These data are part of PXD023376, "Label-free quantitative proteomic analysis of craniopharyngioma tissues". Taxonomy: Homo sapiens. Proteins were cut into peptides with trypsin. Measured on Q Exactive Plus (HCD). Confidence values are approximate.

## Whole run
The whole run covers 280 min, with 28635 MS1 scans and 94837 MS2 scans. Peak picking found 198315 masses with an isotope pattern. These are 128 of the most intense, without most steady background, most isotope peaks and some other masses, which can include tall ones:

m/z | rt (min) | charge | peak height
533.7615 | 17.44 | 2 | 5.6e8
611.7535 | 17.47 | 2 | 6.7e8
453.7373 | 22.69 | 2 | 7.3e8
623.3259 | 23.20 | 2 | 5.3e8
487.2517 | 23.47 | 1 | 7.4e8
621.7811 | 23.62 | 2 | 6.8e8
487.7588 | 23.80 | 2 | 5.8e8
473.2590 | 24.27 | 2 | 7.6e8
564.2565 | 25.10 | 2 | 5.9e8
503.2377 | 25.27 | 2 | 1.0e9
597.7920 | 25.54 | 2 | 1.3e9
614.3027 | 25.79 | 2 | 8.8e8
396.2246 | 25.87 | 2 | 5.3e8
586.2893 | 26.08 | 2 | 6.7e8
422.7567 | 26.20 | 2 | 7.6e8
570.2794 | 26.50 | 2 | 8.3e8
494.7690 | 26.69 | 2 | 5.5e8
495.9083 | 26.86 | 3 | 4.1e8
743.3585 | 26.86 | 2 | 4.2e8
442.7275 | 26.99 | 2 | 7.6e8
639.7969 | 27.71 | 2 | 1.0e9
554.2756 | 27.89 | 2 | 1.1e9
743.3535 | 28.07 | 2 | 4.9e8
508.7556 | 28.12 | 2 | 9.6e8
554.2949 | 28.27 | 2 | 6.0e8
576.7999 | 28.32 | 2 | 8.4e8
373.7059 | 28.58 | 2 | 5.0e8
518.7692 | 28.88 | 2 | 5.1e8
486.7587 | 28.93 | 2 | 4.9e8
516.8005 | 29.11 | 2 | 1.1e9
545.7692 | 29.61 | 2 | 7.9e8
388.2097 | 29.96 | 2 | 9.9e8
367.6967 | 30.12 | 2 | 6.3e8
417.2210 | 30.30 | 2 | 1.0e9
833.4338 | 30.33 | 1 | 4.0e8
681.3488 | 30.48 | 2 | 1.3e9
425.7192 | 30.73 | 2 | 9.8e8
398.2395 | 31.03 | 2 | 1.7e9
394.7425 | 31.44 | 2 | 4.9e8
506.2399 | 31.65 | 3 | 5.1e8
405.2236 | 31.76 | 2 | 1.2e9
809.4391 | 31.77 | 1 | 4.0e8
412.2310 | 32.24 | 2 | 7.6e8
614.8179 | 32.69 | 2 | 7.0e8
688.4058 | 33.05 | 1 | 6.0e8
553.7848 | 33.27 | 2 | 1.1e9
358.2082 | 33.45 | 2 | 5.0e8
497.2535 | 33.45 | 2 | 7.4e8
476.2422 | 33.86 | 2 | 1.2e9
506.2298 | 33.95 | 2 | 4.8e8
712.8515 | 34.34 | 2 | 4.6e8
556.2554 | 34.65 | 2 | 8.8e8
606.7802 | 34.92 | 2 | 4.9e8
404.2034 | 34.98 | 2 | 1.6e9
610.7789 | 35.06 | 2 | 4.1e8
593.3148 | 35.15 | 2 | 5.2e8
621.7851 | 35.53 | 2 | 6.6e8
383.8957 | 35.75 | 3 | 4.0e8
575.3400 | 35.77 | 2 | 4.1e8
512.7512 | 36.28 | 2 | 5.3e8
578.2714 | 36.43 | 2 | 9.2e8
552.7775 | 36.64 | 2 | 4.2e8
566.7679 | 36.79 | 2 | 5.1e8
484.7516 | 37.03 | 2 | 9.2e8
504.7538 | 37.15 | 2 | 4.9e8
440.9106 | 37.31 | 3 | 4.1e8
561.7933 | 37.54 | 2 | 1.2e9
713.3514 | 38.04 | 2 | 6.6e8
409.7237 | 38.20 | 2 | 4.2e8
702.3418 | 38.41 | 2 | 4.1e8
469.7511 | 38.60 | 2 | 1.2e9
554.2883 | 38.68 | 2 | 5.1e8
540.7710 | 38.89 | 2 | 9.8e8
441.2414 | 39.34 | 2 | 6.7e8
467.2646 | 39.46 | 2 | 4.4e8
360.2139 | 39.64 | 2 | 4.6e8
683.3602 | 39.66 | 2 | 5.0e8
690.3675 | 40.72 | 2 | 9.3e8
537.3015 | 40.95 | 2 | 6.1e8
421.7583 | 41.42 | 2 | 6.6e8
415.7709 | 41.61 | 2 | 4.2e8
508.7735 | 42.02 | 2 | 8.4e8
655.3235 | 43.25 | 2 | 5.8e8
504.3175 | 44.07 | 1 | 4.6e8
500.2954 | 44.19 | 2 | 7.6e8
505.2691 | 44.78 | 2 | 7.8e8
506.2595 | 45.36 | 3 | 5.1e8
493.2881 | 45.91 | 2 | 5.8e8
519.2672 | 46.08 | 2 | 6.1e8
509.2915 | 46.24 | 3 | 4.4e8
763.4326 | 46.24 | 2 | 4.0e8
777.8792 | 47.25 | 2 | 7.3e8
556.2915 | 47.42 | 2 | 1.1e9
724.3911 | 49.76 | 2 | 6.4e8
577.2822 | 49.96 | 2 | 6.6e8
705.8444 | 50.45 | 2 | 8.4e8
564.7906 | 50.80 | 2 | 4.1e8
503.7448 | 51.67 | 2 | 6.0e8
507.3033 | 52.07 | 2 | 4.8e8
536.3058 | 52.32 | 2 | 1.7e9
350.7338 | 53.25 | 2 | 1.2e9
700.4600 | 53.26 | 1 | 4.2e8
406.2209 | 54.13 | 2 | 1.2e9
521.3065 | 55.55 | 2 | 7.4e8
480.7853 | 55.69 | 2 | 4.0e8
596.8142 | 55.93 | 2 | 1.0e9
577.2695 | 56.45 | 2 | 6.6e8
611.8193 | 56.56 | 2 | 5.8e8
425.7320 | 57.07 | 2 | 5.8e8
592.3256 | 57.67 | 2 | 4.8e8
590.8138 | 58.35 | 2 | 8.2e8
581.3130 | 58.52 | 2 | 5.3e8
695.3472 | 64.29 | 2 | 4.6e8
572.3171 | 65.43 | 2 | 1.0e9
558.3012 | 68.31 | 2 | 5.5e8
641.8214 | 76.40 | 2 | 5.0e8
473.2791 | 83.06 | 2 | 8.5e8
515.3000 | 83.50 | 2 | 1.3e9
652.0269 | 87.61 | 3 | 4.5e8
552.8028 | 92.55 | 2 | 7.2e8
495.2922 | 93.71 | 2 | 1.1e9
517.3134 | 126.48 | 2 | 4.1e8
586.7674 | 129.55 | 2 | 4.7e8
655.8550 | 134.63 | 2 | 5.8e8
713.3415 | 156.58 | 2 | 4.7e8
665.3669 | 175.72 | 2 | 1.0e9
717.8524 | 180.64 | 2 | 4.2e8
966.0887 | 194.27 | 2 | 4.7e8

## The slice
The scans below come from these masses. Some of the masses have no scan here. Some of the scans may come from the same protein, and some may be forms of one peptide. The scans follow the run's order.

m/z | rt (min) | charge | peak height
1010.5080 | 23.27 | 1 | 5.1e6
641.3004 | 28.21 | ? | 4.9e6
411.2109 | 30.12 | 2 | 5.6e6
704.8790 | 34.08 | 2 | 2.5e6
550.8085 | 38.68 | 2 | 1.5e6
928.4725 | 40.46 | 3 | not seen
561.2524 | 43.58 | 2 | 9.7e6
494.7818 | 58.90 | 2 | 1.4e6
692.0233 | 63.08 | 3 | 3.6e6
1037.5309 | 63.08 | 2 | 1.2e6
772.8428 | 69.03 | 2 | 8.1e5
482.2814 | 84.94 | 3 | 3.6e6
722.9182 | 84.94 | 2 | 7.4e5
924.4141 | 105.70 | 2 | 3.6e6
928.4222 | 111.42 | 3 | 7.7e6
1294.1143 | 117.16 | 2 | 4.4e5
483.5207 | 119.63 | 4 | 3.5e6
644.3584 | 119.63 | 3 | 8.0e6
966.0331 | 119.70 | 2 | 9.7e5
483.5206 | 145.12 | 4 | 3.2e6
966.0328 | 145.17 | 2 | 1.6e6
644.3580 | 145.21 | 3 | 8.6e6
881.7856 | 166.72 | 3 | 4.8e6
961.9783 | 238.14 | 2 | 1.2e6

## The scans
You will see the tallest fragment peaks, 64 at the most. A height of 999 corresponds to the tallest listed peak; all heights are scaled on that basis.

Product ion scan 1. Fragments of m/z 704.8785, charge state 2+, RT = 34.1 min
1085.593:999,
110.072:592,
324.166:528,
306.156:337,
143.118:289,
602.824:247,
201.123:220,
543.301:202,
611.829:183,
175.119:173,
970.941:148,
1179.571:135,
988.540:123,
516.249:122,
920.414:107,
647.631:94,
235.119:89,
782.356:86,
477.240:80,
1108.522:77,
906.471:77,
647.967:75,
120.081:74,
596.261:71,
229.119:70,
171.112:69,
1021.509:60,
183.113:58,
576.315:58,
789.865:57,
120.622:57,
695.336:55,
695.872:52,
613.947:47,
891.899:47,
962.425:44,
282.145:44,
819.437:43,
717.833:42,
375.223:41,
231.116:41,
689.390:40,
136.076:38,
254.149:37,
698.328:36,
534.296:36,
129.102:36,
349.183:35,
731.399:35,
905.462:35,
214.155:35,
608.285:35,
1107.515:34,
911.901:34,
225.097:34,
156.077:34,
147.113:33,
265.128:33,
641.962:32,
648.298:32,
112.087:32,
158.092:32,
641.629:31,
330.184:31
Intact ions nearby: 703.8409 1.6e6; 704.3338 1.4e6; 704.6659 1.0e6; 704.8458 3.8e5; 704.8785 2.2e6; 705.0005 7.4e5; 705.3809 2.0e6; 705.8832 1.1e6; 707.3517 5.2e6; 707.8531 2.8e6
Candidate: SVHPGTVQSELVR
Est. probability: 80%
Source protein: Retinol dehydrogenase 11 (RDH11, Q8TC12), if the peptide is right
Labelled peaks: immonium H 110.072, immonium R-NH3 112.087, y1-NH3 158.092, y1 175.119, int. TV-H2O 183.113, int. TV 201.123, int. HP 235.119, b3-H2O 306.156, b3 324.166, y10-H2O^2 534.296, y10^2 543.301, y11-H2O^2 602.824, y11^2 611.829, precursor-H2O^2 695.872, y6 731.399, y9 988.540, y10 1085.593

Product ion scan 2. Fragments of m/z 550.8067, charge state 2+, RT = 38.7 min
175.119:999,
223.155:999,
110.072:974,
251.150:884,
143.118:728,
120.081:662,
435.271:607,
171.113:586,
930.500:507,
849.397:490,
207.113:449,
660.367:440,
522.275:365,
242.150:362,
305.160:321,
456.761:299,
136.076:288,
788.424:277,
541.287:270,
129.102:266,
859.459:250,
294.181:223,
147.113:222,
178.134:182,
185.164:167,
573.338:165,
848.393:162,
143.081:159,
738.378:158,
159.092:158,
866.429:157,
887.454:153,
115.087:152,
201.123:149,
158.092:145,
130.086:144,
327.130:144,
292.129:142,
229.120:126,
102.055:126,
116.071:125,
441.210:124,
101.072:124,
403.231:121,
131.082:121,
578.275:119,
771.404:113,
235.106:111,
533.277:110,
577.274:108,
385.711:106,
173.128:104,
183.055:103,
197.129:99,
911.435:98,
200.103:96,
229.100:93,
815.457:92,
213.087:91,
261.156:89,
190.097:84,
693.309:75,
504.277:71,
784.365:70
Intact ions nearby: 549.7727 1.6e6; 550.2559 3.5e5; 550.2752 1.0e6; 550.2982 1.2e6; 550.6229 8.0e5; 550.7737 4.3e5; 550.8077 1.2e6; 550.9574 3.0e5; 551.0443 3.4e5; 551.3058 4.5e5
Candidate: AVAAQSGILDR
Est. probability: 99%
Source protein: Sulfide:quinone oxidoreductase, mitochondrial (SQOR, Q9Y6N5)
Labelled peaks: immonium Q 101.072, a2 143.118, y1-NH3 158.092, b2 171.113, y1 175.119, b3 242.150, y7-H2O^2 385.711, y3 403.231, y5 573.338, y6 660.367, y7-NH3 771.404, y7 788.424, y8 859.459, y9 930.500

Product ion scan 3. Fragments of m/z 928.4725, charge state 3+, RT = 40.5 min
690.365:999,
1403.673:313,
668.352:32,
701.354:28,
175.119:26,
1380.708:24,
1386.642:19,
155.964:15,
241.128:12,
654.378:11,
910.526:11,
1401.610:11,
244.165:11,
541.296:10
Candidate: LRPWDFQSHLVFC(cam)RFDKFLDR as its M+1 isotope
Est. probability: 55%
Source protein: Dynein axonemal heavy chain 11 (DNAH11, Q96DT5), if the peptide is right
Labelled peaks: y1 175.119, b5 668.352, b11^2 690.365, y10-NH3 1386.642, y10 1403.673

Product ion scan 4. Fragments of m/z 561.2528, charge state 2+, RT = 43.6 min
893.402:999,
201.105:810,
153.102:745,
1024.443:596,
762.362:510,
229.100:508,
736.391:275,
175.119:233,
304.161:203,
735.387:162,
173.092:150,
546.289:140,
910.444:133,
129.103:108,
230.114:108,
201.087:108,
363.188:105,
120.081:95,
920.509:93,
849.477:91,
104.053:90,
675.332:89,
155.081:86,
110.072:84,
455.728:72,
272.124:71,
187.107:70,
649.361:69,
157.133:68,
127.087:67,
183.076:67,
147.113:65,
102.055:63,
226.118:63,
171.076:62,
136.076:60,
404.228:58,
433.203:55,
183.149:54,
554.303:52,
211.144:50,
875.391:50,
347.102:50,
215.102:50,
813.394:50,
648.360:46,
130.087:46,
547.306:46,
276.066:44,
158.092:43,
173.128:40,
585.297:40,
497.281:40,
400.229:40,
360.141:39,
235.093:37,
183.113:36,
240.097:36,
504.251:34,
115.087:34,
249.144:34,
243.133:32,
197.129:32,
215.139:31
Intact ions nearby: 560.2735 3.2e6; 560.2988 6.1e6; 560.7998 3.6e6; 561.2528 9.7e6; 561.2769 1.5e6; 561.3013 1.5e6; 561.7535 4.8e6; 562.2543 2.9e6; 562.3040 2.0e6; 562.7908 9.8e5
Candidate: PMMSELEER
Est. probability: 99%
Source protein: Laminin subunit gamma-2 (LAMC2, Q13753)
Labelled peaks: immonium E 102.055, immonium M 104.053, y1-NH3 158.092, y1 175.119, a2 201.105, int. EL-CO 215.139, b2 229.100, int. EL 243.133, y2 304.161, b3 360.141, y3 433.203, y4 546.289, y5 675.332, y6 762.362, y7-H2O 875.391, y7 893.402, y8 1024.443

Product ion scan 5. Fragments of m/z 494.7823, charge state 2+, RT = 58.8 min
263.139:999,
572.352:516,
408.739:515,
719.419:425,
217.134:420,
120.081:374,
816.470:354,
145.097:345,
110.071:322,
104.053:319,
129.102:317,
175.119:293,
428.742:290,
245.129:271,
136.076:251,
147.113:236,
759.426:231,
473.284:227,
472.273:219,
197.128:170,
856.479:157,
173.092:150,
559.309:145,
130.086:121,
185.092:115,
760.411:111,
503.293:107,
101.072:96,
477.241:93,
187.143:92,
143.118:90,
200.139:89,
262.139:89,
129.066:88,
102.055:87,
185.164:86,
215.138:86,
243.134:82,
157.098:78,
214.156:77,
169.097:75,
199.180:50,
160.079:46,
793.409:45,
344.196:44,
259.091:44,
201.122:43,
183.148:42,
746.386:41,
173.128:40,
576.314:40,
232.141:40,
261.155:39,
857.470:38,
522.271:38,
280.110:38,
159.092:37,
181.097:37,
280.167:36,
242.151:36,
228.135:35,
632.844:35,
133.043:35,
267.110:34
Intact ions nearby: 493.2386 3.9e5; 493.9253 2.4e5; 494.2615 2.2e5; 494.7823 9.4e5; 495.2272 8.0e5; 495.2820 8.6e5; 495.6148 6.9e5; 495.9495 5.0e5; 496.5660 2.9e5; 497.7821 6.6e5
Candidate: TAPFVQIGR
Est. probability: 99%
Source protein: Transmembrane protein 43 (TMEM43, Q9BTV4)
Labelled peaks: immonium Q 101.072, immonium F 120.081, a2 145.097, b2 173.092, y1 175.119, y2 232.141, a3 242.151, int. PFV 344.196, y7^2 408.739, y4 473.284, y5 572.352, y6 719.419, y7 816.470

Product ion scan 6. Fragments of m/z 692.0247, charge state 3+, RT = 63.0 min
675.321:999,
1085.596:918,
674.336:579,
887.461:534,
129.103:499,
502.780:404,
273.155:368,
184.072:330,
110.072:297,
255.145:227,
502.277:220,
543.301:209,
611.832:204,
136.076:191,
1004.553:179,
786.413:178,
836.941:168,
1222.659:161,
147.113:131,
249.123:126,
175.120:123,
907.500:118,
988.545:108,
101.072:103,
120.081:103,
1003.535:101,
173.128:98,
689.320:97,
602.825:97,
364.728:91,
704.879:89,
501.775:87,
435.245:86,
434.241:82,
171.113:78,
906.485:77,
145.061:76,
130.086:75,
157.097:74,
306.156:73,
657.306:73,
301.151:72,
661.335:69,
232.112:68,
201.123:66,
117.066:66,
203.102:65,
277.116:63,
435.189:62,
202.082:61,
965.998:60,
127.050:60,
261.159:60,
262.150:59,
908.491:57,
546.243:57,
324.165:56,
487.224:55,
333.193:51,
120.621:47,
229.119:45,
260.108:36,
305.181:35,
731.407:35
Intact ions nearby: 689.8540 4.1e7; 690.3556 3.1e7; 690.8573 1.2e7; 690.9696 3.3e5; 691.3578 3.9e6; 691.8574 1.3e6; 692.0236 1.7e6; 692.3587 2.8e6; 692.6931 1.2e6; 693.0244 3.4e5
Candidate: GSGVTTYSVHPGTVQSELVR
Est. probability: 99%
Source protein: Retinol dehydrogenase 11 (RDH11, Q8TC12)
Labelled peaks: immonium Q 101.072, immonium H 110.072, a2 117.066, b2-H2O 127.050, immonium Y 136.076, b2 145.061, y1 175.120, b3-H2O 184.072, b3 202.082, a4 273.155, b4 301.151, int. SVH-H2O 306.156, int. SVH 324.165, y10^2 543.301, y11-H2O^2 602.825, y11^2 611.832, y13^2 704.879, y6 731.407, y14^2 786.413, y15^2 836.941, y16^2 887.461, y9 988.545, y10 1085.596, y11 1222.659

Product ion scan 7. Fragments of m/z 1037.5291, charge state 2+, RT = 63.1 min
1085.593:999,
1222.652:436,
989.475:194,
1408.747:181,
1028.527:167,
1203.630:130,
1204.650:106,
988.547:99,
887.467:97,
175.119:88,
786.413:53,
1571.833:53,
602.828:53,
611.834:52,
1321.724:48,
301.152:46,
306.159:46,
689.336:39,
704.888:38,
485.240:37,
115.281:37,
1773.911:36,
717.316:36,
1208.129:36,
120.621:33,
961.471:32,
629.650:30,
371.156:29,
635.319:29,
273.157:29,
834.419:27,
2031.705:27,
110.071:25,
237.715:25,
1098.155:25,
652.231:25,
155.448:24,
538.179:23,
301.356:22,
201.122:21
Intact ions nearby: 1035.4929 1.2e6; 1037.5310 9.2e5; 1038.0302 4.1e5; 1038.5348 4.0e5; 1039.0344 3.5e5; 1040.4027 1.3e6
The same neutral mass as scan 6, in a different charge state and at about the same time. Recurring here: scan 6's y1, y9, y10, y11, y11^2, y13^2, y14^2 and y16^2.
Candidate: GSGVTTYSVHPGTVQSELVR
Est. probability: 90%
Source protein: Retinol dehydrogenase 11 (RDH11, Q8TC12)
Labelled peaks: immonium H 110.071, y1 175.119, int. VT 201.122, a4 273.157, b4 301.152, b6-H2O 485.240, y11-H2O^2 602.828, y11^2 611.834, y13^2 704.888, y14^2 786.413, y16^2 887.467, a10 961.471, y9 988.547, b10 989.475, precursor-H2O^2 1028.527, y10 1085.593, y11-H2O 1204.650, y11 1222.652, y12 1321.724, y13 1408.747, y14 1571.833, y16 1773.911

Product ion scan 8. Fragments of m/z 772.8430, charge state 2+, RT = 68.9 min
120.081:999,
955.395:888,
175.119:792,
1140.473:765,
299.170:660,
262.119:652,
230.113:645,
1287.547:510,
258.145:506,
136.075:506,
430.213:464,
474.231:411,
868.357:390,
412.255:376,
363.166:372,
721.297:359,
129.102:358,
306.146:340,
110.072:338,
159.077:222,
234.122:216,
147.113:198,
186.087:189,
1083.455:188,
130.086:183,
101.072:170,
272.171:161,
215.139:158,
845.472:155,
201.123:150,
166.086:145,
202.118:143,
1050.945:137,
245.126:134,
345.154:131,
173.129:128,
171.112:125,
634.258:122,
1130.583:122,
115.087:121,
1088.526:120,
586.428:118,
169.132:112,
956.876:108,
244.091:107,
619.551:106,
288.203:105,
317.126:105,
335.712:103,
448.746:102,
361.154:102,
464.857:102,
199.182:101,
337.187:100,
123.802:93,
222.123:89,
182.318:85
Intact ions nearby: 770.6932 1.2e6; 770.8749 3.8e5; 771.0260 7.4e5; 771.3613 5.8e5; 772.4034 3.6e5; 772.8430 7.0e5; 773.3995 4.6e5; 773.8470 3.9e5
Candidate: TGVFGQSFSC(cam)PSDR
Est. probability: 99%
Source protein: Macrosialin (CD68, P34810)
Labelled peaks: immonium Q 101.072, immonium F 120.081, b2 159.077, y1 175.119, b3 258.145, int. QSF-H2O 345.154, int. QSF 363.166, y4 474.231, y5 634.258, y6 721.297, y7 868.357, y8 955.395, y9 1083.455, y10 1140.473, y11 1287.547

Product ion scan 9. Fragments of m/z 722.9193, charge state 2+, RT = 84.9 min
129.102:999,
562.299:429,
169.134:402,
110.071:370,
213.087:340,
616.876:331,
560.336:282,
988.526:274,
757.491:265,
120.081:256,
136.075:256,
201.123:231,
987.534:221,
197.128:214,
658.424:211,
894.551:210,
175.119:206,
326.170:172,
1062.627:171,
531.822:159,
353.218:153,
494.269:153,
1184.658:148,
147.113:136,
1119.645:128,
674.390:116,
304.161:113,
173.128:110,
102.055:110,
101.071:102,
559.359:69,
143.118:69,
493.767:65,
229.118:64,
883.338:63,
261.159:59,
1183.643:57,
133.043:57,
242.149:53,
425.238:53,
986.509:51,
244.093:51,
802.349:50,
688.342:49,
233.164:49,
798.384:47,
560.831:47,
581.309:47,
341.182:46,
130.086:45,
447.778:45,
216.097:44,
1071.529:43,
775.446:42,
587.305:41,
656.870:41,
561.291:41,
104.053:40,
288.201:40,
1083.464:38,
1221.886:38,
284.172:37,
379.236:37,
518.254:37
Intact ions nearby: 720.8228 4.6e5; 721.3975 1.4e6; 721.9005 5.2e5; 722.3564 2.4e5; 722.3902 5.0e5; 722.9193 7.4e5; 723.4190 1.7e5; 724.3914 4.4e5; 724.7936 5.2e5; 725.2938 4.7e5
Candidate: PDLGPAHVVTVIAR
Est. probability: 99%
Source protein: Transmembrane protein 43 (TMEM43, Q9BTV4)
Labelled peaks: immonium H 110.071, y1 175.119, b2 213.087, b3 326.170, y8^2 447.778, b10^2 494.269, y10^2 531.822, y5 559.359, y11^2 560.336, y12^2 616.876, y6 658.424, y13^2 674.390, b7 688.342, y7 757.491, y8 894.551, b10 987.534, y10 1062.627, y11 1119.645

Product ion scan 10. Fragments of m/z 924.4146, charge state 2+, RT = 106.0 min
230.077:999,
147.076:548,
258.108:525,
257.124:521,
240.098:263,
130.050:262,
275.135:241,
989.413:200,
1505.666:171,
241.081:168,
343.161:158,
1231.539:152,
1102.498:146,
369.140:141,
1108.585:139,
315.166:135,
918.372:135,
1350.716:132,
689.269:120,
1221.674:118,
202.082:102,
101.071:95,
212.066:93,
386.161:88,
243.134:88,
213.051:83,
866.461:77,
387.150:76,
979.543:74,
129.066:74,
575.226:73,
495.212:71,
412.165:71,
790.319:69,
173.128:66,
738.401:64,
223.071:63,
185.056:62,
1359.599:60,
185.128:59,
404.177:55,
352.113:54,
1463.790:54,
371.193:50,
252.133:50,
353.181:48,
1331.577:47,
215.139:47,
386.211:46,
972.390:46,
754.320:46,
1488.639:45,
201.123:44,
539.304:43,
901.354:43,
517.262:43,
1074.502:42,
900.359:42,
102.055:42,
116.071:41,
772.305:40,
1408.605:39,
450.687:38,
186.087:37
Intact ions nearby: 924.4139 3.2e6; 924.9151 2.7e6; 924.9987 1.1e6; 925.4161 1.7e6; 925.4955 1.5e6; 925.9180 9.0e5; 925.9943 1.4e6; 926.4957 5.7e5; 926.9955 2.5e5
Candidate: DNLPPGC(cam)YNTQALEQQ
Est. probability: 99%
Source protein: Laminin subunit gamma-2 (LAMC2, Q13753)
Labelled peaks: immonium Q 101.071, immonium E 102.055, y1-H2O 129.066, y1-NH3 130.050, y1 147.076, int. AL 185.128, a2 202.082, b2-H2O 212.066, b2-NH3 213.051, int. LE-CO 215.139, b2 230.077, int. LE 243.134, int. PPG 252.133, y2-H2O 257.124, y2-NH3 258.108, y2 275.135, a3 315.166, b3 343.161, int. LEQ-H2O 353.181, int. LEQ 371.193, y3-NH3 387.150, y3 404.177, int. PPGC(cam) 412.165, y4 517.262, int. PPGC(cam)Y 575.226, int. PPGC(cam)YN 689.269, b7 754.320, b8-NH3 900.359, b12 1331.577, y12 1408.605, y13-NH3 1488.639, y13 1505.666

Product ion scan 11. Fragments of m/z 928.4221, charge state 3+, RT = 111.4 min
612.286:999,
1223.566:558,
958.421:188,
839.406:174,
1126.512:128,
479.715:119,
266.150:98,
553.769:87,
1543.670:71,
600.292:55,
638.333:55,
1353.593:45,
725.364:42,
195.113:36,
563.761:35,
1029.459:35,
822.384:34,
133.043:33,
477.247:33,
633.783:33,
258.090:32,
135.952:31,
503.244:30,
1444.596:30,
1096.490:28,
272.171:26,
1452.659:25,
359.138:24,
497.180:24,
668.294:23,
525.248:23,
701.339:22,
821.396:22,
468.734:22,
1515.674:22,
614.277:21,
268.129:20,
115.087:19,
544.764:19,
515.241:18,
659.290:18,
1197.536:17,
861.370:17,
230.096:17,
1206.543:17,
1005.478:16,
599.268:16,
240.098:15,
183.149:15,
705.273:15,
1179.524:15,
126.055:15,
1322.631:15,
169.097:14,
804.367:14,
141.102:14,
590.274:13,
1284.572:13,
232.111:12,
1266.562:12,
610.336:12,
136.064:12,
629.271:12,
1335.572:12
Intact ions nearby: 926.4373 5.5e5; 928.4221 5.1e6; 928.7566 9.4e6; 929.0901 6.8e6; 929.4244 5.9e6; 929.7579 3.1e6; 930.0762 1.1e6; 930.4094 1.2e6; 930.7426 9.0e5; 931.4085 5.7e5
Candidate: unknown

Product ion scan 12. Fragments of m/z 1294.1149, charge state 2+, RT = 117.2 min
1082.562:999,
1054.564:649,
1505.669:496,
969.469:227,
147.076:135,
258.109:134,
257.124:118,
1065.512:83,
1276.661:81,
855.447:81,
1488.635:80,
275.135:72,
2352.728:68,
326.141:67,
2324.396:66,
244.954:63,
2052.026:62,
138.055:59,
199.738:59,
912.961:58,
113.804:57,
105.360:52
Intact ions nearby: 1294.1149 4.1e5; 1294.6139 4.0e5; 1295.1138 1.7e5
Against scan 10, this peptide measures about 739.40 Da heavier. Recurring here: scan 10's y1, y2 and y13. Shifted by that mass: scan 10's b2 to 969.469 (b8 here), b3 to 1082.562 (b9 here).
Candidate: NLENIRDNLPPGC(cam)YNTQALEQQ
Est. probability: 90%
Source protein: Laminin subunit gamma-2 (LAMC2, Q13753)
Labelled peaks: y1 147.076, y2-H2O 257.124, y2-NH3 258.109, y2 275.135, b8 969.469, a9 1054.564, b9 1082.562, b11 1276.661, y13-NH3 1488.635, y13 1505.669

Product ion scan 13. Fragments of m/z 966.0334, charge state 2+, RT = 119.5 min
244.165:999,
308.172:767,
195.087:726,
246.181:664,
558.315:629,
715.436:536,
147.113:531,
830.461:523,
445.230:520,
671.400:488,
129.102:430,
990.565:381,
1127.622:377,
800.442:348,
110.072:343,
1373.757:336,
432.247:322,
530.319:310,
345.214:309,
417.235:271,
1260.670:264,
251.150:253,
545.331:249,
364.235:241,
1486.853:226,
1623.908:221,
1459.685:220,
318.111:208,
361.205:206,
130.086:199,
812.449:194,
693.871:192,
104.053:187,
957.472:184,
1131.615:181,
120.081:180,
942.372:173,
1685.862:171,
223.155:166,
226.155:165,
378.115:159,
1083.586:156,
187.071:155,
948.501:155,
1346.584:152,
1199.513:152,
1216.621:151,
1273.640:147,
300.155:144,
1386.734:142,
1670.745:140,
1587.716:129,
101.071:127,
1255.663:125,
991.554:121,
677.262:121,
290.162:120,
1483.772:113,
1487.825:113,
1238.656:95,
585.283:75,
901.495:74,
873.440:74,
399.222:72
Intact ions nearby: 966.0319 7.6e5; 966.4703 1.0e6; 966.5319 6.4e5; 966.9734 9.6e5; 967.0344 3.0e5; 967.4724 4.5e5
Candidate: GHLHLLETSIDGILADVK
Est. probability: 99%
Source protein: Laminin subunit gamma-2 (LAMC2, Q13753)
Labelled peaks: immonium H 110.072, y1-H2O 129.102, y1-NH3 130.086, y1 147.113, int. AD 187.071, b2 195.087, int. HL-CO 223.155, y2 246.181, int. HL 251.150, b3-H2O 290.162, int. LAD 300.155, b3 308.172, y3 361.205, int. LHL 364.235, int. IDGI 399.222, a4 417.235, y4 432.247, b4 445.230, a5 530.319, y5 545.331, b5 558.315, b6 671.400, b13^2 693.871, y7 715.436, b7 800.442, y15^2 812.449, y8 830.461, b8 901.495, b10-H2O 1083.586, y11 1131.615, b11 1216.621, y12 1260.670, b12 1273.640, y13 1373.757, b13 1386.734, y14 1486.853, y15 1623.908, b16 1685.862

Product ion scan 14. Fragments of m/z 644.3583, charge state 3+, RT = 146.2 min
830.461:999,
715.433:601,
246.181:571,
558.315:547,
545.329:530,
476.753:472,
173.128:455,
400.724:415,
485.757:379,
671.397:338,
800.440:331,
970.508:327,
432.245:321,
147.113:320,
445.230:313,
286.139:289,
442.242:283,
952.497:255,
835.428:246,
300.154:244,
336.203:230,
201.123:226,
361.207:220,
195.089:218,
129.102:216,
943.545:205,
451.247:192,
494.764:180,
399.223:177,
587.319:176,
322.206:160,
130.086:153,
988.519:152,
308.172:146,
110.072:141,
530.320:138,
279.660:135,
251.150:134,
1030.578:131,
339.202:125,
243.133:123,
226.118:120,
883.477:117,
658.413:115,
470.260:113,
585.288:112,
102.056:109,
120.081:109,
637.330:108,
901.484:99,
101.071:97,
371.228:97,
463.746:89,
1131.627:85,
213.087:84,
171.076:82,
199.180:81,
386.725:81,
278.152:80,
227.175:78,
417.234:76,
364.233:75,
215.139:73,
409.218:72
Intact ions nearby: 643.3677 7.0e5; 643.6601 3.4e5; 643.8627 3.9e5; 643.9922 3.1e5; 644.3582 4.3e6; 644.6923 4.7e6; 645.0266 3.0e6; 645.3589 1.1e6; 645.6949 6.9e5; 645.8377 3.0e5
Same neutral mass as scan 13, in a different charge state, but 27 min later. The peaks in common include that scan's y1, y2, y3, y4, y5, y7, y8 and y11.
Candidate: GHLHLLETSIDGILADVK
Est. probability: 99%
Source protein: Laminin subunit gamma-2 (LAMC2, Q13753)
Labelled peaks: immonium E 102.056, immonium H 110.072, y1-H2O 129.102, y1-NH3 130.086, y1 147.113, int. SI-CO 173.128, b2 195.089, int. LL-CO 199.180, int. SI 201.123, int. LE-CO 215.139, int. LL 227.175, int. LE 243.133, y2 246.181, int. HL 251.150, b5^2 279.660, int. IDG 286.139, int. LAD 300.154, b3 308.172, b6^2 336.203, y3 361.207, int. LHL 364.233, int. IDGI 399.223, b7^2 400.724, a4 417.234, y4 432.245, b8-H2O^2 442.242, b4 445.230, b8^2 451.247, b9-H2O^2 485.757, b9^2 494.764, a5 530.320, y5 545.329, b5 558.315, b12^2 637.330, y6 658.413, b6 671.397, y7 715.433, b7 800.440, y8 830.461, b8-H2O 883.477, b8 901.484, y9 943.545, b9-H2O 970.508, b9 988.519, y10 1030.578, y11 1131.627

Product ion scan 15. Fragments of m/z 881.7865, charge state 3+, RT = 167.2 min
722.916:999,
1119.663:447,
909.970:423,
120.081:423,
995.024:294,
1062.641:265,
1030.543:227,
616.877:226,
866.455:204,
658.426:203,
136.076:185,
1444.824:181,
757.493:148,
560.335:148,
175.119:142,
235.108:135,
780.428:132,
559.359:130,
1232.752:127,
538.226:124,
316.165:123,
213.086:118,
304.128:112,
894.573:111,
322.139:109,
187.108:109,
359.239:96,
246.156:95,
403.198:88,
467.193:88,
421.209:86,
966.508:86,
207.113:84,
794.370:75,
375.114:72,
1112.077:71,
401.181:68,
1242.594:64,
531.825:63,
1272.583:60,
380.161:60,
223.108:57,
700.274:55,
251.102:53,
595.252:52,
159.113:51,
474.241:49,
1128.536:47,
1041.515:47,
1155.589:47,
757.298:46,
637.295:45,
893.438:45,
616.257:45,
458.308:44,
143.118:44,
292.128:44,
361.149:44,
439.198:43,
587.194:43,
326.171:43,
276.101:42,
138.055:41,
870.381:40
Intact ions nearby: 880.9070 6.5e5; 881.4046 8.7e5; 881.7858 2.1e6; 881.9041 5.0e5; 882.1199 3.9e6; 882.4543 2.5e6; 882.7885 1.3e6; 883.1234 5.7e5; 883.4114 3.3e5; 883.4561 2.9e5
Against scan 9, the neutral mass is about 1198.51 Da heavier. The peaks in common include that scan's y5, y6, y7, y10, y10^2, y11, y11^2 and y12^2.
Candidate: VSFSYAGLSGDDPDLGPAHVVTVIAR
Est. probability: 99%
Source protein: Transmembrane protein 43 (TMEM43, Q9BTV4)
Labelled peaks: immonium F 120.081, immonium Y 136.076, a2 159.113, y1 175.119, b2 187.108, int. SF-CO 207.113, int. DP 213.086, int. SY-CO 223.108, int. SF 235.108, y2 246.156, int. SY 251.102, int. YAG 292.128, int. SFS-H2O 304.128, b3-H2O 316.165, int. SFS 322.139, int. PDL 326.171, y3 359.239, int. SGDD 375.114, b4-H2O 403.198, b4 421.209, y4 458.308, y10^2 531.825, y5 559.359, y11^2 560.335, y12^2 616.877, b6-H2O 637.295, y6 658.426, y14^2 722.916, y7 757.493, y15^2 780.428, y17^2 866.455, y18^2 909.970, y19^2 966.508, y20^2 995.024, y21^2 1030.543, y10 1062.641, y22^2 1112.077, y11 1119.663, y23^2 1155.589, y12 1232.752, y14 1444.824

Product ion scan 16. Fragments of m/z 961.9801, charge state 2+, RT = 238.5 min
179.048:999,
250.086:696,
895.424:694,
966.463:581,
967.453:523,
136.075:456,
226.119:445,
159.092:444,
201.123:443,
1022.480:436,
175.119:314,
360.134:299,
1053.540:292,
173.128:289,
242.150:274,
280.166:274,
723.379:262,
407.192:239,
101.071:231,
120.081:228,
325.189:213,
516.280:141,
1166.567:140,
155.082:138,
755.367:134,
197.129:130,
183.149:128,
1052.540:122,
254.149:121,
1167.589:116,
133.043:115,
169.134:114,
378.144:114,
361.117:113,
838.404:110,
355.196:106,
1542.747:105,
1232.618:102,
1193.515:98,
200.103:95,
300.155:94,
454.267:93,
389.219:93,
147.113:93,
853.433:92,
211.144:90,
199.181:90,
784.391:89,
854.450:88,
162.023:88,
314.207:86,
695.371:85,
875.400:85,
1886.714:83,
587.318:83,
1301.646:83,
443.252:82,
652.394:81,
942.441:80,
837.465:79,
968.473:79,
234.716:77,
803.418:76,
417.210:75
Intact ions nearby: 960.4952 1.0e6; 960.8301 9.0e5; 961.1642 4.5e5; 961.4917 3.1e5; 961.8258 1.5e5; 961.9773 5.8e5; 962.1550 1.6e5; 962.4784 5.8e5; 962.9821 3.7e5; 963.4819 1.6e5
Candidate: GPVYVAC(cam)QFPISLLQAC(cam)
Est. probability: 99%
Source protein: Sodium/potassium-transporting ATPase subunit beta-3 (ATP1B3, P54709)
Labelled peaks: immonium Q 101.071, immonium F 120.081, immonium C(cam) 133.043, immonium Y 136.075, b2 155.082, y1 179.048, y2 250.086, b3 254.149, int. ISL 314.207, y3-H2O 360.134, y3-NH3 361.117, y3 378.144, a4 389.219, b4 417.210, b5 516.280, b6 587.318, b8 875.400, b9 1022.480, b11 1232.618, b12-H2O 1301.646

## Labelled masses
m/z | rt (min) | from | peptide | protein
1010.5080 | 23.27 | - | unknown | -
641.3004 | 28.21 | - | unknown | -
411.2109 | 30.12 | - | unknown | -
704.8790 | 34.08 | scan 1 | SVHPGTVQSELVR (uncertain) | RDH11, if the peptide is right
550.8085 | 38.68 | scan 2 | AVAAQSGILDR | SQOR
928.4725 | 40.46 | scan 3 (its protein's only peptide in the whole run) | LRPWDFQSHLVFC(cam)RFDKFLDR as its M+1 isotope (uncertain) | DNAH11, if the peptide is right (rests on one peptide)
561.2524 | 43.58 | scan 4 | PMMSELEER | LAMC2
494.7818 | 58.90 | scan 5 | TAPFVQIGR | TMEM43
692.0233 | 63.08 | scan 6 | GSGVTTYSVHPGTVQSELVR | RDH11
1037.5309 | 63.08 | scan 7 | GSGVTTYSVHPGTVQSELVR | RDH11
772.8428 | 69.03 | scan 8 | TGVFGQSFSC(cam)PSDR | CD68
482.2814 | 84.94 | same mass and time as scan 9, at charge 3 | PDLGPAHVVTVIAR | TMEM43
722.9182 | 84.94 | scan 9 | PDLGPAHVVTVIAR | TMEM43
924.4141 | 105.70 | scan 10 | DNLPPGC(cam)YNTQALEQQ | LAMC2
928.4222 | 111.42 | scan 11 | unknown | -
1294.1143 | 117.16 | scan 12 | NLENIRDNLPPGC(cam)YNTQALEQQ | LAMC2
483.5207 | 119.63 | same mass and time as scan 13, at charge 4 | GHLHLLETSIDGILADVK | LAMC2
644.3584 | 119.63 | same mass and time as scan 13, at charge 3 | GHLHLLETSIDGILADVK | LAMC2
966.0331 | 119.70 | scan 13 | GHLHLLETSIDGILADVK | LAMC2
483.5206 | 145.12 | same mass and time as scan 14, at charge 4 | GHLHLLETSIDGILADVK | LAMC2
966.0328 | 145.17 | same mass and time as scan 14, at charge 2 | GHLHLLETSIDGILADVK | LAMC2
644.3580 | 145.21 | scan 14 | GHLHLLETSIDGILADVK | LAMC2
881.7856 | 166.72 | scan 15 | VSFSYAGLSGDDPDLGPAHVVTVIAR | TMEM43
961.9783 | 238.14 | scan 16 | GPVYVAC(cam)QFPISLLQAC(cam) | ATP1B3

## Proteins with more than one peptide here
- Scans 4, 10, 12, 13 and 14: 4 peptides of Laminin subunit gamma-2 (LAMC2, Q13753). These scans cover residues 1140-1148 and 1154-1193 of its 1193 residues.
- Scans 5, 9 and 15: 3 peptides of Transmembrane protein 43 (TMEM43, Q9BTV4). These scans cover residues 181-189 and 241-266 of its 400 residues.